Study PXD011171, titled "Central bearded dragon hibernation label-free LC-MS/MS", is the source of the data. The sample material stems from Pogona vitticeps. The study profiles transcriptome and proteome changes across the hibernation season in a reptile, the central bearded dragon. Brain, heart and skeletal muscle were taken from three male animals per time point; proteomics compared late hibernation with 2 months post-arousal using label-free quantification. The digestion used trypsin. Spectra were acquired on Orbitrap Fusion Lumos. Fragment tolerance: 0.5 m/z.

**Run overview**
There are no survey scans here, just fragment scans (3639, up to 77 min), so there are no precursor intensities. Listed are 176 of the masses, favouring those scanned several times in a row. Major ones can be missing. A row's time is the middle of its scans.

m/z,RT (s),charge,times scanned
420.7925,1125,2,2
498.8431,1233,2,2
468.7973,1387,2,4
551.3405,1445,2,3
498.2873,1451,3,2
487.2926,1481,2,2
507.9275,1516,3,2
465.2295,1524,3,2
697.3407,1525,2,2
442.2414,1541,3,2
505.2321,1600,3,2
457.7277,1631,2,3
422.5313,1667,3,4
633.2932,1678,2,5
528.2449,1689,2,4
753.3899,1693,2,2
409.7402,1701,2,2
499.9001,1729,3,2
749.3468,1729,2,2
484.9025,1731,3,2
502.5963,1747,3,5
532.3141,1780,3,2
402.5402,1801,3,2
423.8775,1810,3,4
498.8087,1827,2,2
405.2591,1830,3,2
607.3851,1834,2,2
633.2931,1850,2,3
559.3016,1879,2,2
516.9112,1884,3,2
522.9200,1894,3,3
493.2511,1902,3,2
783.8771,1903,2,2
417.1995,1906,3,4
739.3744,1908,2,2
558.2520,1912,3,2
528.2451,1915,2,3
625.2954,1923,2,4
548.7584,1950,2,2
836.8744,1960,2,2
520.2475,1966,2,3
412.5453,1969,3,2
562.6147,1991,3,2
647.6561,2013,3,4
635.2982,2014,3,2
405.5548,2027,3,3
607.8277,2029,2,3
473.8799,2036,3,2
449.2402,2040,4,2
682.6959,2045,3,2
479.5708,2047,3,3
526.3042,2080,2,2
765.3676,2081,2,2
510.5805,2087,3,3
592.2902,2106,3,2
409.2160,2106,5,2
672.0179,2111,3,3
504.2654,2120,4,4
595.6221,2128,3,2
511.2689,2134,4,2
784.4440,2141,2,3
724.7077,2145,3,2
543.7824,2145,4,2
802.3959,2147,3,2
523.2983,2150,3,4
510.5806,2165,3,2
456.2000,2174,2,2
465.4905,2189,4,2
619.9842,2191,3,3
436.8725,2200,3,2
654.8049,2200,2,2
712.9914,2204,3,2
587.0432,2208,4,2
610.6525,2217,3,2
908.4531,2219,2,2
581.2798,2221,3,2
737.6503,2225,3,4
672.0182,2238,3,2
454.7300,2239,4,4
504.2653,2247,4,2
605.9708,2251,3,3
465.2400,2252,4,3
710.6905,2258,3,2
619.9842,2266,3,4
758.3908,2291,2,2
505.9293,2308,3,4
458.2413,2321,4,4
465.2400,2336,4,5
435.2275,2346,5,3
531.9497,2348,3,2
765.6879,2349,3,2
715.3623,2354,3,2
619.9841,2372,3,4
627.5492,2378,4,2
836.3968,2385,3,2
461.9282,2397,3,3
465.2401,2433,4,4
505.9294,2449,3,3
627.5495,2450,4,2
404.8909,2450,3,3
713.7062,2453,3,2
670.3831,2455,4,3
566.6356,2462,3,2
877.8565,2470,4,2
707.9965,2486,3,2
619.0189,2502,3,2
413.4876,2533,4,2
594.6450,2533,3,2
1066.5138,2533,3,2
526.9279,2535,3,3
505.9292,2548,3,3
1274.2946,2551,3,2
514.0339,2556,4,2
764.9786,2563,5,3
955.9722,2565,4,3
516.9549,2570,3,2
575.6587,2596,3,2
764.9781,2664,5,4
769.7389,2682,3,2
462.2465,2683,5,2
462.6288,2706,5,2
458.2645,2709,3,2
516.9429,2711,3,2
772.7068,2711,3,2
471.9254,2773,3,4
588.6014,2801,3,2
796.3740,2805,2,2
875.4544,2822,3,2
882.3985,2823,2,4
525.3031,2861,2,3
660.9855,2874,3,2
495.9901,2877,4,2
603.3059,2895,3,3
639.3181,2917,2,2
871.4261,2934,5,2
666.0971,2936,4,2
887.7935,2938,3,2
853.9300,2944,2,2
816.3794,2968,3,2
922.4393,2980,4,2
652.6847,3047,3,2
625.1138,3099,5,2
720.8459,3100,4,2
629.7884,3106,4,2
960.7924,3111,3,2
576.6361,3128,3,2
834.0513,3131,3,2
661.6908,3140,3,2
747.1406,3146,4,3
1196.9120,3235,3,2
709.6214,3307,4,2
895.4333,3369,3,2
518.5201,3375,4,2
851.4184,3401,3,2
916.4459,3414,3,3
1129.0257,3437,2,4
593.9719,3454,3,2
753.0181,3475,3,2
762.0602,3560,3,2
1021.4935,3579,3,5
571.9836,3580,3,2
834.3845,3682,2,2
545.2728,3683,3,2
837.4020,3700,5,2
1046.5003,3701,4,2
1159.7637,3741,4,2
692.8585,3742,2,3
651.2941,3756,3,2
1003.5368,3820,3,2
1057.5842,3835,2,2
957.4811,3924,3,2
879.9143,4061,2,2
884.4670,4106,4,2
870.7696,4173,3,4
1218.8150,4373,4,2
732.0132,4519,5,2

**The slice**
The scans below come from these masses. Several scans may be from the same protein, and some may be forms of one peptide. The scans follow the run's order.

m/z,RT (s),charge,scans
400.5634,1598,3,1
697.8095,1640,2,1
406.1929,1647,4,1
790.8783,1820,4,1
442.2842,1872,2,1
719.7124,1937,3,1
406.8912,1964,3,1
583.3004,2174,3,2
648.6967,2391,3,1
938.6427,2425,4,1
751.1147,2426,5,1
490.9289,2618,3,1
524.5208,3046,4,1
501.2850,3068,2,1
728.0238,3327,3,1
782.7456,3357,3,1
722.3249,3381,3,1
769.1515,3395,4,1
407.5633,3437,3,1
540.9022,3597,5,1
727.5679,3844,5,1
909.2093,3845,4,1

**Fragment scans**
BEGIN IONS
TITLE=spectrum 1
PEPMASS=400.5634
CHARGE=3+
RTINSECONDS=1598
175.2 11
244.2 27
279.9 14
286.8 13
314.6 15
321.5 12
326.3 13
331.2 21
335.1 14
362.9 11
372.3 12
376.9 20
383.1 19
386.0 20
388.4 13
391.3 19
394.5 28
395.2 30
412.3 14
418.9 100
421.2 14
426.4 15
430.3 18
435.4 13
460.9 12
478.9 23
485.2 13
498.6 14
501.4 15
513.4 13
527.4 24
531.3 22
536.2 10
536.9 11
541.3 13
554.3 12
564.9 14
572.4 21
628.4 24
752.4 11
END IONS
Peptide: AKRESPTVSPK, 99%
Fragment matches:
- 244.2: y2
- 286.8: b5 2+
- 331.2: y3
- 335.1: b6 2+
- 386.0: b7 2+
- 412.3: y4-H2O
- 426.4: b8-H2O 2+
- 430.3: y4
- 435.4: b8 2+
- 478.9: b9 2+
- 527.4: b10 2+
- 531.3: y5
- 554.3: b5-H2O
- 564.9: y10 2+
- 572.4: b5
- 628.4: y6
- 752.4: b7-H2O

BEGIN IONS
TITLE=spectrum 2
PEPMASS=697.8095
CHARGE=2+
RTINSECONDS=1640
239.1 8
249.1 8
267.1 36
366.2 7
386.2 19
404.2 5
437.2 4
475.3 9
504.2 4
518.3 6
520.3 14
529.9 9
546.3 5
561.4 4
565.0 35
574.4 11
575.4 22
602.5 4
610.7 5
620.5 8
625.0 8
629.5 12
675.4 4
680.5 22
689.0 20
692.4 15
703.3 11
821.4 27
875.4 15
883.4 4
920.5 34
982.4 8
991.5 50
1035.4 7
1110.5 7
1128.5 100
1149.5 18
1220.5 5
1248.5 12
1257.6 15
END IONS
Peptide: HEHAVEGDC[+57.0215]NVK, 99%
Fragment matches:
- 239.1: a2
- 249.1: b2-H2O
- 267.1: b2
- 386.2: b3-H2O
- 404.2: b3
- 475.3: b4
- 518.3: b9 2+
- 520.3: y4
- 546.3: a5
- 565.0: y10 2+
- 574.4: b5
- 575.4: b10 2+
- 620.5: y11-H2O 2+
- 625.0: b11 2+
- 629.5: y11 2+
- 689.0: precursor-H2O 2+
- 692.4: y6
- 703.3: b6
- 821.4: y7
- 875.4: b8
- 920.5: y8
- 991.5: y9
- 1035.4: b9
- 1110.5: y10-H2O
- 1128.5: y10
- 1149.5: b10
- 1220.5: a11
- 1248.5: b11
- 1257.6: y11

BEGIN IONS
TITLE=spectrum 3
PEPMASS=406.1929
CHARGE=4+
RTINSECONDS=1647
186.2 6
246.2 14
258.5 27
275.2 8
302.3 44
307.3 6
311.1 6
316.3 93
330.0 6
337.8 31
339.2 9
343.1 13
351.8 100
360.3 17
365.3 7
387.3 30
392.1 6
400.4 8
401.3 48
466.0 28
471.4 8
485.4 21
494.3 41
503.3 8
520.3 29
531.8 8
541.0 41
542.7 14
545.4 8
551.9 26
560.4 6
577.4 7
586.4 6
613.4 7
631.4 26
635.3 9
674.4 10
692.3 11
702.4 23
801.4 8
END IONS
Against scan 2, the neutral mass is about 227.14 Da heavier. Shared peaks include scan 2's y4 and y6. Moved by the same mass: scan 2's b3 to 631.4 (b5 here), b4 to 702.4 (b6 here), b5 to 801.4 (b7 here).
Peptide: ARHEHAVEGDC[+57.0215]NVK, 99%
Fragment matches:
- 246.2: y2
- 316.3: b5 2+
- 351.8: b6 2+
- 360.3: y3
- 365.3: b3
- 392.1: b7-H2O 2+
- 401.3: b7 2+
- 466.0: b8 2+
- 485.4: b9-H2O 2+
- 494.3: b9 2+ or b4
- 503.3: y4-NH3
- 520.3: y4
- 551.9: b10 2+
- 613.4: b5-H2O
- 631.4: b5
- 635.3: y5
- 674.4: a6 or y6-H2O
- 692.3: y6
- 702.4: b6
- 801.4: b7

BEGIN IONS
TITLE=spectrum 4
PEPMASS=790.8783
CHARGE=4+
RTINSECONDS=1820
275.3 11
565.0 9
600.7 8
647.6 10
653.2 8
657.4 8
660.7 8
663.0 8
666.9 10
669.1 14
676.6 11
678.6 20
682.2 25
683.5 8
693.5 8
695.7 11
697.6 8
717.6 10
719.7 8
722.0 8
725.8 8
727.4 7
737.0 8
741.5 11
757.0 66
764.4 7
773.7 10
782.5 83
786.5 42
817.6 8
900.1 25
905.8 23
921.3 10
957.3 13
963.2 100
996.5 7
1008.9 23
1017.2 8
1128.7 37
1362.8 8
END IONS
Peptide: HHGDHSRGHQEAQSPHPHPVDQEKTVGR, 90%
Fragment matches:
- 275.3: b2
- 565.0: y10 2+
- 600.7: b16 3+
- 653.2: b6-H2O
- 678.6: b18 3+
- 682.2: y12 2+
- 782.5: b21 3+ or b14 2+
- 786.5: precursor-H2O 4+
- 817.6: y7
- 900.1: b16 2+
- 905.8: y24 3+
- 963.2: y26 3+
- 996.5: b27 3+
- 1008.9: y27 3+ or b18-NH3 2+
- 1017.2: b18 2+
- 1128.7: y10
- 1362.8: y12

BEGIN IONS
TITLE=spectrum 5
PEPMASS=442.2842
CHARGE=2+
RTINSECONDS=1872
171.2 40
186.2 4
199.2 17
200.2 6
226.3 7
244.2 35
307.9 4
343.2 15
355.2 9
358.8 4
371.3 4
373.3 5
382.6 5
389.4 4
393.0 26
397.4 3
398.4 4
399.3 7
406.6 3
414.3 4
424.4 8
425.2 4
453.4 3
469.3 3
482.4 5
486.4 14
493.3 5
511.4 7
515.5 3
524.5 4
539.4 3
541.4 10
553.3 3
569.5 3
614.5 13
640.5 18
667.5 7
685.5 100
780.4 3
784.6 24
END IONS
Peptide: VVAKIEPK, 99%
Fragment matches:
- 171.2: a2
- 199.2: b2
- 226.3: y2-H2O
- 244.2: y2
- 307.9: y5 2+
- 343.2: y6 2+
- 355.2: y3-H2O
- 373.3: y3
- 393.0: y7 2+
- 398.4: b4
- 469.3: y4-NH3
- 486.4: y4
- 493.3: b5-H2O
- 511.4: b5
- 614.5: y5
- 640.5: b6
- 667.5: y6-H2O
- 685.5: y6
- 784.6: y7

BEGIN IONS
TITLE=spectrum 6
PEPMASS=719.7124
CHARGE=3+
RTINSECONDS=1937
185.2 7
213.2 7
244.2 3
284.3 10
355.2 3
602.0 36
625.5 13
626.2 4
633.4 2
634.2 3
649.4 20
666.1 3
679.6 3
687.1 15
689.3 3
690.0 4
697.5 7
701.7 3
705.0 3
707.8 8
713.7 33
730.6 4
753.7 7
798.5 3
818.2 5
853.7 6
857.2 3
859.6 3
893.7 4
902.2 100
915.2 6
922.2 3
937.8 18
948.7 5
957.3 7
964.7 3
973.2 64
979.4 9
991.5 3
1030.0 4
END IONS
Peptide: VLAAPAEKSTSSRPTSQSPSR, 99%
Fragment matches:
- 185.2: a2
- 213.2: b2
- 244.2: y2-H2O
- 284.3: b3
- 355.2: b4
- 602.0: y17 3+
- 625.5: y18 3+
- 649.4: y19 3+
- 687.1: y20 3+
- 713.7: precursor-H2O 3+
- 753.7: y14 2+
- 818.2: y15 2+
- 853.7: y16 2+
- 859.6: y8
- 902.2: y17 2+
- 937.8: y18 2+
- 948.7: b19 2+
- 973.2: y19 2+

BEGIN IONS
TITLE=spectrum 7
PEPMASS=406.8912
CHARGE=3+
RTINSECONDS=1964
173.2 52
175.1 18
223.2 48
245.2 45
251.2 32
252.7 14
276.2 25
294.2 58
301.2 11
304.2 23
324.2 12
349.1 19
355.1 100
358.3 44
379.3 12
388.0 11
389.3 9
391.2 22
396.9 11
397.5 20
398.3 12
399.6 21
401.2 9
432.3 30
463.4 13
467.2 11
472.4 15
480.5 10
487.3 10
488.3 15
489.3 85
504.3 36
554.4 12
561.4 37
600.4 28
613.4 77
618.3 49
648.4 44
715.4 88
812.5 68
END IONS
Peptide: GVHIPPEGKER, 99%
Fragment matches:
- 175.1: y1
- 245.2: y4 2+
- 252.7: b5 2+
- 276.2: b3-H2O
- 294.2: b3
- 304.2: y2
- 355.1: y9 3+
- 358.3: y6 2+
- 379.3: a4
- 388.0: y10 3+
- 389.3: b4-H2O
- 401.2: precursor-H2O 3+
- 432.3: y3
- 463.4: y8 2+
- 472.4: y4-NH3
- 489.3: y4
- 504.3: b5
- 600.4: y5-H2O
- 618.3: y5
- 715.4: y6
- 812.5: y7

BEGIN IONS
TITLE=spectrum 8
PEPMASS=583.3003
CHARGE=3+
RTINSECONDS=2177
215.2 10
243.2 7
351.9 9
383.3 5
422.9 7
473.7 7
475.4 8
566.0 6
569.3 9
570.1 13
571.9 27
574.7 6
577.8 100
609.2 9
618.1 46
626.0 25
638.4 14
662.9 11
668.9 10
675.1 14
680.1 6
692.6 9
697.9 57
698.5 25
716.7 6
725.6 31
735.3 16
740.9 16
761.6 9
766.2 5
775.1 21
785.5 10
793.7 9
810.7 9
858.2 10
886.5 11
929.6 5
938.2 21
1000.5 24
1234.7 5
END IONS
Peptide: QAVTNPHNTFYATKR, 99%
Fragment matches:
- 383.3: b4-NH3
- 422.9: b8-H2O 2+
- 475.4: y4
- 569.3: y9 2+
- 618.1: y10 2+
- 638.4: y5
- 675.1: y11 2+
- 725.6: y12 2+
- 766.2: y13-H2O 2+
- 775.1: y13 2+
- 785.5: y6
- 810.7: y14 2+
- 886.5: y7
- 1000.5: y8
- 1234.7: y10

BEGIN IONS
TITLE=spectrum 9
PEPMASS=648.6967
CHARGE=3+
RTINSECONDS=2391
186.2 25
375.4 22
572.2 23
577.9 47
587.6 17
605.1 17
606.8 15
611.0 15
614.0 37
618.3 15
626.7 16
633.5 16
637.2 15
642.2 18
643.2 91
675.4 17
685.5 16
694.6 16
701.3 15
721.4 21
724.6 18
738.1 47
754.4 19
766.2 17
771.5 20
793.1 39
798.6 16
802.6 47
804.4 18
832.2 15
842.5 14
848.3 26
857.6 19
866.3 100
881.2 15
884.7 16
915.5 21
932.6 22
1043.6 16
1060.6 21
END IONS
Peptide: NVKQSITLQQEKESIAK, 99%
Fragment matches:
- 186.2: a2
- 577.9: y15 3+
- 587.6: y10 2+
- 611.0: y16 3+
- 675.4: y6
- 685.5: y12-H2O 2+
- 694.6: y12 2+
- 738.1: y13 2+
- 754.4: b7-NH3
- 771.5: b7
- 793.1: y14-H2O 2+
- 798.6: b14-H2O 2+
- 804.4: y7
- 866.3: y15 2+
- 884.7: b8
- 915.5: y16 2+ or y8-NH3
- 932.6: y8
- 1060.6: y9

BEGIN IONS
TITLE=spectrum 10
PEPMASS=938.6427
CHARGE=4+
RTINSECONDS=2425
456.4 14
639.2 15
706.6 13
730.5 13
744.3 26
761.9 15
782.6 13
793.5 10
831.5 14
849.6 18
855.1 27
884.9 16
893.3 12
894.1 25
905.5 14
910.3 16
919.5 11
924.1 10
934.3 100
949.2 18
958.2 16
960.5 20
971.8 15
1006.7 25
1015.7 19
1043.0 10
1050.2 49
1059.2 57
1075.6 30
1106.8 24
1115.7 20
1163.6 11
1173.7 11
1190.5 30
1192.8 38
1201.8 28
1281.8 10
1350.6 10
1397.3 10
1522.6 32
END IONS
Peptide: SRLVC[+57.0215]NTEDDC[+57.0215]GDLSDEAEC[+57.0215]ENERPPPC[+57.0215]RDR, 99%
Fragment matches:
- 456.4: b4
- 639.2: y15 3+
- 706.6: y17 3+
- 730.5: b6
- 744.3: y18 3+
- 761.9: b13 2+
- 782.6: y19 3+
- 793.5: y12 2+
- 831.5: b7
- 855.1: y21 3+
- 893.3: y22 3+ or y14 2+
- 919.5: b16 2+
- 934.3: precursor-H2O 4+
- 949.2: y15-H2O 2+
- 958.2: y15 2+
- 960.5: b8
- 1006.7: y16-H2O 2+
- 1015.7: y16 2+
- 1059.2: y17 2+
- 1075.6: b9
- 1106.8: y18-H2O 2+
- 1115.7: y18 2+
- 1190.5: b10
- 1192.8: y20-H2O 2+
- 1201.8: y20 2+
- 1281.8: y21 2+
- 1350.6: b11
- 1522.6: b13

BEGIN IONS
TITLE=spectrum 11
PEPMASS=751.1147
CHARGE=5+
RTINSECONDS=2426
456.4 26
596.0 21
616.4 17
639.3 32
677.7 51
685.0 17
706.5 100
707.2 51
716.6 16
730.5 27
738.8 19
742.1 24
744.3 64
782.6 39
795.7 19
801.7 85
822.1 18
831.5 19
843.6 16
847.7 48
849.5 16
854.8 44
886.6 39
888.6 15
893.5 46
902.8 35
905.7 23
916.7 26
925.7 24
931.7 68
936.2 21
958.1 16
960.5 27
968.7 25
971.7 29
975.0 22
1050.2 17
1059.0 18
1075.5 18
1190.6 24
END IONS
The same neutral mass as scan 10, in a different charge state and at about the same time. Shared peaks include that scan's b10, y15 2+, y15 3+, y17 2+, y17 3+, y18 3+, y19 3+ and y21 3+.
Peptide: SRLVC[+57.0215]NTEDDC[+57.0215]GDLSDEAEC[+57.0215]ENERPPPC[+57.0215]RDR, 90%
Fragment matches:
- 456.4: b4
- 596.0: b10 2+
- 616.4: b5
- 639.3: y15 3+
- 677.7: y16 3+
- 706.5: y17 3+
- 730.5: b6
- 744.3: y18 3+
- 782.6: y19 3+
- 801.7: y20 3+
- 831.5: b7
- 854.8: y21 3+
- 893.5: y22 3+ or y14 2+
- 931.7: y23 3+
- 958.1: y15 2+
- 960.5: b8
- 1059.0: y17 2+
- 1075.5: b9
- 1190.6: b10

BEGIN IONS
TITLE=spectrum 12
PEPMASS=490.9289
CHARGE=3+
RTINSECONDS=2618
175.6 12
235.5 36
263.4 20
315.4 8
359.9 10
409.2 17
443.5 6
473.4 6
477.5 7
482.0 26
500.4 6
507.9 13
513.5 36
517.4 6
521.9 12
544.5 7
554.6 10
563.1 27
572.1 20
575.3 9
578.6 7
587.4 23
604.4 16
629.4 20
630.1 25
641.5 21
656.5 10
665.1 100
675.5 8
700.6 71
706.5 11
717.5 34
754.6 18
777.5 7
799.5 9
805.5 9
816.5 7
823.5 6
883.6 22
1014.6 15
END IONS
Peptide: AAADQMEIKPLQR, 99%
Fragment matches:
- 507.9: y8 2+
- 513.5: y4
- 563.1: y9-H2O 2+
- 572.1: y9 2+
- 629.4: y10 2+
- 641.5: y5
- 665.1: y11 2+
- 700.6: y12 2+
- 717.5: b7
- 754.6: y6
- 883.6: y7
- 1014.6: y8

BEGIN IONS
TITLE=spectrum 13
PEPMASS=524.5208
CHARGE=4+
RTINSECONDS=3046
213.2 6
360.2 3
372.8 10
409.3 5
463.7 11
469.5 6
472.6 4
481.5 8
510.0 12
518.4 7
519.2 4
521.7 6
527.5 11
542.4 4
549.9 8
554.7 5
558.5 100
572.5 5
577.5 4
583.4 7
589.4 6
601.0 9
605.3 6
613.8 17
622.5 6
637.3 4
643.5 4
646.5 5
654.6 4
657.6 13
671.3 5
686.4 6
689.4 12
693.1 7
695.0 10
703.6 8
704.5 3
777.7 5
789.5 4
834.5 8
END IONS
Peptide: ELSPDFYQPGPEYLKRR, 99%
Fragment matches:
- 372.8: y9 3+
- 463.7: y11-H2O 3+
- 481.5: y7 2+
- 510.0: y8 2+
- 542.4: b5
- 558.5: y9 2+
- 572.5: y4
- 613.8: y10-H2O 2+ or y10-NH3 2+
- 622.5: y10 2+
- 671.3: b6-H2O
- 689.4: b6
- 695.0: y11-H2O 2+
- 777.7: y12 2+

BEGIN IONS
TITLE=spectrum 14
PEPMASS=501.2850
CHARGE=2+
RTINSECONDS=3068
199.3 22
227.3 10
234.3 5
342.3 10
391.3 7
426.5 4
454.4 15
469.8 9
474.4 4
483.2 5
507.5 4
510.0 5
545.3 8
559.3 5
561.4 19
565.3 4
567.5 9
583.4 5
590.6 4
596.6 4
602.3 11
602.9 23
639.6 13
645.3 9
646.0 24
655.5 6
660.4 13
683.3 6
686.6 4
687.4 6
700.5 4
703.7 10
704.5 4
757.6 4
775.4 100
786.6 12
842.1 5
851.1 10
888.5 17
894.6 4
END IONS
Peptide: IIDVSELGR, 99%
Fragment matches:
- 199.3: a2
- 227.3: b2
- 342.3: b3
- 474.4: y4
- 561.4: y5
- 660.4: y6
- 757.6: y7-H2O
- 775.4: y7
- 888.5: y8

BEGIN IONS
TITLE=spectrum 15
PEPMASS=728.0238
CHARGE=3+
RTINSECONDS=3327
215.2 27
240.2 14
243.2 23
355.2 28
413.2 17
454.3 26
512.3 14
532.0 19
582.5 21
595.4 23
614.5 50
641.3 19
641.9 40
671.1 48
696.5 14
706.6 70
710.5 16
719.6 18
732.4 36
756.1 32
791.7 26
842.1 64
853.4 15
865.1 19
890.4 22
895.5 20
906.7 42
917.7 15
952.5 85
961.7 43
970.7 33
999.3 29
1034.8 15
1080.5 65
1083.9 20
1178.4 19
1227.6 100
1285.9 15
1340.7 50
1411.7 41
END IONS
Peptide: IEQEGDVALFQGYHSYAVR, 99%
Fragment matches:
- 215.2: a2
- 243.2: b2
- 532.0: y9-H2O 2+
- 595.4: y5
- 614.5: y10 2+
- 671.1: y11 2+
- 706.6: y12 2+
- 732.4: y6
- 756.1: y13 2+
- 842.1: y15 2+
- 895.5: y7
- 906.7: y16 2+
- 952.5: y8
- 970.7: y17 2+
- 1034.8: y18 2+
- 1080.5: y9
- 1227.6: y10
- 1340.7: y11
- 1411.7: y12

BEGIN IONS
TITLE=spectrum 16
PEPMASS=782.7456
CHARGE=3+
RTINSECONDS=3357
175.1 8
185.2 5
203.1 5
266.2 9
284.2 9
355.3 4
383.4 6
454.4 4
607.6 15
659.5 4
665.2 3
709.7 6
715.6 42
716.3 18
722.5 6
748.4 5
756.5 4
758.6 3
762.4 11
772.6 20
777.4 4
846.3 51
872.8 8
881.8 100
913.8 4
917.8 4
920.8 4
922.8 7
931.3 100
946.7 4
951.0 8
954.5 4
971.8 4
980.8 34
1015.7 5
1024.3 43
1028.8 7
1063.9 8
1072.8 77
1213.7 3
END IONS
Peptide: TTPSVVAFTNDGERLVGMPAKR, 99%
Fragment matches:
- 175.1: y1
- 185.2: b2-H2O
- 203.1: b2
- 284.2: b6-H2O 2+
- 454.4: y4-NH3
- 607.6: y11 2+
- 659.5: y6
- 665.2: y12 2+
- 715.6: y20 3+
- 758.6: y7
- 772.6: y14 2+
- 846.3: y15 2+
- 881.8: y16 2+
- 931.3: y17 2+
- 980.8: y18 2+
- 1024.3: y19 2+
- 1072.8: y20 2+
- 1213.7: y11

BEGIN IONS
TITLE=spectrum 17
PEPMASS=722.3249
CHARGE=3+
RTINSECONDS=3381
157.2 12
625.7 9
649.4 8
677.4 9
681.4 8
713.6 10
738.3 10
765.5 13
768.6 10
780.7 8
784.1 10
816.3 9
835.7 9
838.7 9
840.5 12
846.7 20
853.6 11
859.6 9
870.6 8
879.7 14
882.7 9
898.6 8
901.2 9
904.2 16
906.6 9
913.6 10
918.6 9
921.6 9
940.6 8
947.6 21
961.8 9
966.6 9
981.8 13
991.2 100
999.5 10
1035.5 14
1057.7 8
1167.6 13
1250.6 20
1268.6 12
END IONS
Peptide: AISSDMFFGREADAEYEAR, 90%
Fragment matches:
- 157.2: a2 or y1-H2O
- 649.4: y5-H2O
- 738.3: y6
- 780.7: y13 2+
- 846.7: y14 2+
- 904.2: y15 2+
- 947.6: y16 2+
- 991.2: y17 2+
- 1035.5: y9-H2O

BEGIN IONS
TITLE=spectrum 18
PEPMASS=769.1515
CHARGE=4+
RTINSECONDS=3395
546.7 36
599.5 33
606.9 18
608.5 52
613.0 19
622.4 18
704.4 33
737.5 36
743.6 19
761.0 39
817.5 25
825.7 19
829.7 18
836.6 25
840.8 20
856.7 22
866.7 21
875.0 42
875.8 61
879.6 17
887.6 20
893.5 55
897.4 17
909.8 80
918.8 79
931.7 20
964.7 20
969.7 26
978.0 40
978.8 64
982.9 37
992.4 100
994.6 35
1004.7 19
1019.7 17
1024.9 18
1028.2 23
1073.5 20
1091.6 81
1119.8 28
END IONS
Peptide: TRLLDGHIRETDLLDSFPTGVEPAQHR, 90%
Fragment matches:
- 546.7: y10 2+
- 599.5: b5
- 608.5: y5
- 613.0: b16 3+
- 737.5: y6
- 761.0: b13 2+
- 836.6: y7
- 875.0: b15 2+
- 893.5: y8
- 909.8: b16-H2O 2+
- 918.8: b16 2+
- 992.4: b17 2+
- 994.6: y9
- 1091.6: y10
- 1119.8: b20 2+

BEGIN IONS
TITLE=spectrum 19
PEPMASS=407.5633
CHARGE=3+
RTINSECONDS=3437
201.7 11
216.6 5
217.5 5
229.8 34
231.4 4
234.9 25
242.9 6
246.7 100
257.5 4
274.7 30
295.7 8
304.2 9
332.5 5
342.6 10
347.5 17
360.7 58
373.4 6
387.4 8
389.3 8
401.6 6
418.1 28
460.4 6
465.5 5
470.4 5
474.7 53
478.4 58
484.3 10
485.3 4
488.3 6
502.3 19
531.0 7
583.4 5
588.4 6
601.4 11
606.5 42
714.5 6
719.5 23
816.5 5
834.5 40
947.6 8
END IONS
Peptide: C[+57.0215]ILDLKMLSK, 99%
Fragment matches:
- 304.2: y5 2+
- 347.5: y3
- 360.7: y6 2+
- 387.4: b3
- 418.1: y7 2+
- 460.4: y4-H2O
- 465.5: y8-H2O 2+
- 474.7: y8 2+
- 478.4: y4
- 484.3: b4-H2O
- 485.3: b4-H2O isotope
- 502.3: b4
- 531.0: y9 2+
- 588.4: y5-H2O
- 606.5: y5
- 719.5: y6
- 834.5: y7
- 947.6: y8

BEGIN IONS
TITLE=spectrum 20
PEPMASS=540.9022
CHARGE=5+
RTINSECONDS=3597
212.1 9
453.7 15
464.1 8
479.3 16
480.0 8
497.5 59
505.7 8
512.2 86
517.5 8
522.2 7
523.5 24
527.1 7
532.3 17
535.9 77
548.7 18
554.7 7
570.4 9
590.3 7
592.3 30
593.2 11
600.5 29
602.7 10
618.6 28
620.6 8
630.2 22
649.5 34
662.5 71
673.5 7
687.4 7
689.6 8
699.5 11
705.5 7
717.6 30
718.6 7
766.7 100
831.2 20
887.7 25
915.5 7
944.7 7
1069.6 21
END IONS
Peptide: KIQFTVPLLEPHLDPEAAEQIRR, 99%
Fragment matches:
- 479.3: y12 3+
- 517.5: b4
- 592.3: y15 3+
- 600.5: b5-H2O
- 618.6: b5
- 630.2: y16 3+
- 649.5: y11 2+
- 699.5: b6-H2O
- 717.6: b6
- 718.6: b6 isotope
- 766.7: y13 2+
- 831.2: y14 2+
- 887.7: y15 2+
- 1069.6: y9

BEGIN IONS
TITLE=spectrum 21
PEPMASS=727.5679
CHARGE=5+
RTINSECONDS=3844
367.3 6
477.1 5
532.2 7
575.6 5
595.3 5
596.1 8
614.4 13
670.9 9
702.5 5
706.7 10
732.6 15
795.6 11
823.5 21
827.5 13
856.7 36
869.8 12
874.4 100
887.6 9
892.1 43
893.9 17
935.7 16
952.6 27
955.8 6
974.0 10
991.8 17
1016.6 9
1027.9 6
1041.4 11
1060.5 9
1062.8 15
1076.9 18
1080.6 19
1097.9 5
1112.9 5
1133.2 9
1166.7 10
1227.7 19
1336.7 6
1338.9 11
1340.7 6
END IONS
Against scan 15, the neutral mass is about 1451.75 Da heavier. The peaks in common include that scan's y5, y6, y8, y9, y10, y10 2+, y11 and y12 2+.
Peptide: AAADQMEIKPLQRIEQEGDVALFQGYHSYAVR, 90%
Fragment matches:
- 477.1: y8 2+
- 595.3: y5
- 614.4: y10 2+
- 706.7: y12 2+
- 732.6: y6
- 935.7: y24 3+ or y8-NH3
- 952.6: y8
- 1016.6: y26 3+
- 1062.8: b19 2+
- 1080.6: y9
- 1227.7: y10
- 1338.9: y23 2+
- 1340.7: y11

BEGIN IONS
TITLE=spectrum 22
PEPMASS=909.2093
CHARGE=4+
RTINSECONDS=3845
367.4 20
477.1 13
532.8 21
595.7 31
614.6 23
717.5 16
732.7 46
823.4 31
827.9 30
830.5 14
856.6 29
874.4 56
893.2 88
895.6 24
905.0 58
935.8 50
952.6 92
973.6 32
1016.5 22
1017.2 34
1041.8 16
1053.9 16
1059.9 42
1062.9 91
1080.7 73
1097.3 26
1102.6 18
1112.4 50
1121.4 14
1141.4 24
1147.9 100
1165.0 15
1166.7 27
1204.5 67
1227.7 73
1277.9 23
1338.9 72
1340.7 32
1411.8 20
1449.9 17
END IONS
Same neutral mass as scan 21, in a different charge state and at about the same time. The peaks in common include scan 21's y8, y8 2+, y9, y10, y10 2+, y11, y23 2+ and y26 3+.
Peptide: AAADQMEIKPLQRIEQEGDVALFQGYHSYAVR, 99%
Fragment matches:
- 477.1: y8 2+
- 595.7: y5
- 614.6: y10 2+
- 717.5: b7
- 732.7: y6
- 830.5: b8
- 893.2: y23 3+
- 895.6: y7
- 905.0: precursor-H2O 4+
- 935.8: y24 3+
- 952.6: y8
- 973.6: y25 3+
- 1016.5: y26 3+
- 1053.9: b19-H2O 2+
- 1062.9: b19 2+
- 1080.7: y9
- 1112.4: b20 2+
- 1121.4: b30 3+
- 1147.9: b21 2+
- 1165.0: y30 3+
- 1204.5: b22 2+
- 1227.7: y10
- 1277.9: b23 2+
- 1338.9: y23 2+
- 1340.7: y11
- 1411.8: y12

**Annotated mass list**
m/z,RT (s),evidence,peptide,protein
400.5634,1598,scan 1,AKRESPTVSPK,ALPK3
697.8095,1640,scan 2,HEHAVEGDC[+57.0215]NVK,AHSG
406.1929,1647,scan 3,ARHEHAVEGDC[+57.0215]NVK,AHSG
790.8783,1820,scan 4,HHGDHSRGHQEAQSPHPHPVDQEKTVGR,FETUB
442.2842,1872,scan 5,VVAKIEPK,JPH2
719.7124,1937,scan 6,VLAAPAEKSTSSRPTSQSPSR,JPH2
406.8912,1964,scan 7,GVHIPPEGKER,PPP1R1A
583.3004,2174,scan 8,QAVTNPHNTFYATKR,HSPA9
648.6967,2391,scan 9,NVKQSITLQQEKESIAK,ATP5PB
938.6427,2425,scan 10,SRLVC[+57.0215]NTEDDC[+57.0215]GDLSDEAEC[+57.0215]ENERPPPC[+57.0215]RDR,Complement component C9 (A0ABM5FU52)
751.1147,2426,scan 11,SRLVC[+57.0215]NTEDDC[+57.0215]GDLSDEAEC[+57.0215]ENERPPPC[+57.0215]RDR,Complement component C9 (A0ABM5FU52)
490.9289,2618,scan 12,AAADQMEIKPLQR,JPH2
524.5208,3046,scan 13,ELSPDFYQPGPEYLKRR,JPH2
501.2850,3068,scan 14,IIDVSELGR,Complement component C9 (A0ABM5FU52)
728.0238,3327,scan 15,IEQEGDVALFQGYHSYAVR,JPH2
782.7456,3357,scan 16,TTPSVVAFTNDGERLVGMPAKR,HSPA9
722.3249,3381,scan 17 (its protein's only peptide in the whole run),AISSDMFFGREADAEYEAR,ARFGAP2 (rests on one peptide)
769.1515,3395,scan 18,TRLLDGHIRETDLLDSFPTGVEPAQHR,ALPK3
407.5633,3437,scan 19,C[+57.0215]ILDLKMLSK,ATP5PB
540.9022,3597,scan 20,KIQFTVPLLEPHLDPEAAEQIRR,PPP1R1A
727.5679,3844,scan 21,AAADQMEIKPLQRIEQEGDVALFQGYHSYAVR,JPH2
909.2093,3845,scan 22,AAADQMEIKPLQRIEQEGDVALFQGYHSYAVR,JPH2

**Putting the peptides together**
- Scans 1 and 18: 2 peptides of non-specific serine/threonine protein kinase (ALPK3, A0ABM5EWX4). These scans cover residues 582-608 and 1178-1188 of its 1698 residues.
- Scans 2 and 3: 2 peptides of Alpha-2-HS-glycoprotein (AHSG, A0A6J0V3W9). These scans cover residues 105-118 of its 351 residues.
- Scans 5, 6, 12, 13, 15, 21 and 22: 6 peptides of Junctophilin (JPH2, A0A6J0SFH7). These scans cover residues 419-435, 532-552, 558-589 and 691-698 of its 745 residues.
- Scans 7 and 20: 2 peptides of Protein phosphatase 1 regulatory subunit 1A (PPP1R1A, A0ABM5FPM7). These scans cover residues 8-30 and 184-194 of its 198 residues.
- Scans 8 and 16: 2 peptides of Stress-70 protein, mitochondrial (HSPA9, A0A6J0TP95). These scans cover residues 80-116 of its 670 residues.
- Scans 9 and 19: 2 peptides of ATP synthase subunit b (ATP5PB, A0A6J0SN53). These scans cover residues 220-246 of its 252 residues.
- Scans 10, 11 and 14: 2 peptides of Complement component C9 (C9, A0ABM5FU52). These scans cover residues 132-171 of its 620 residues.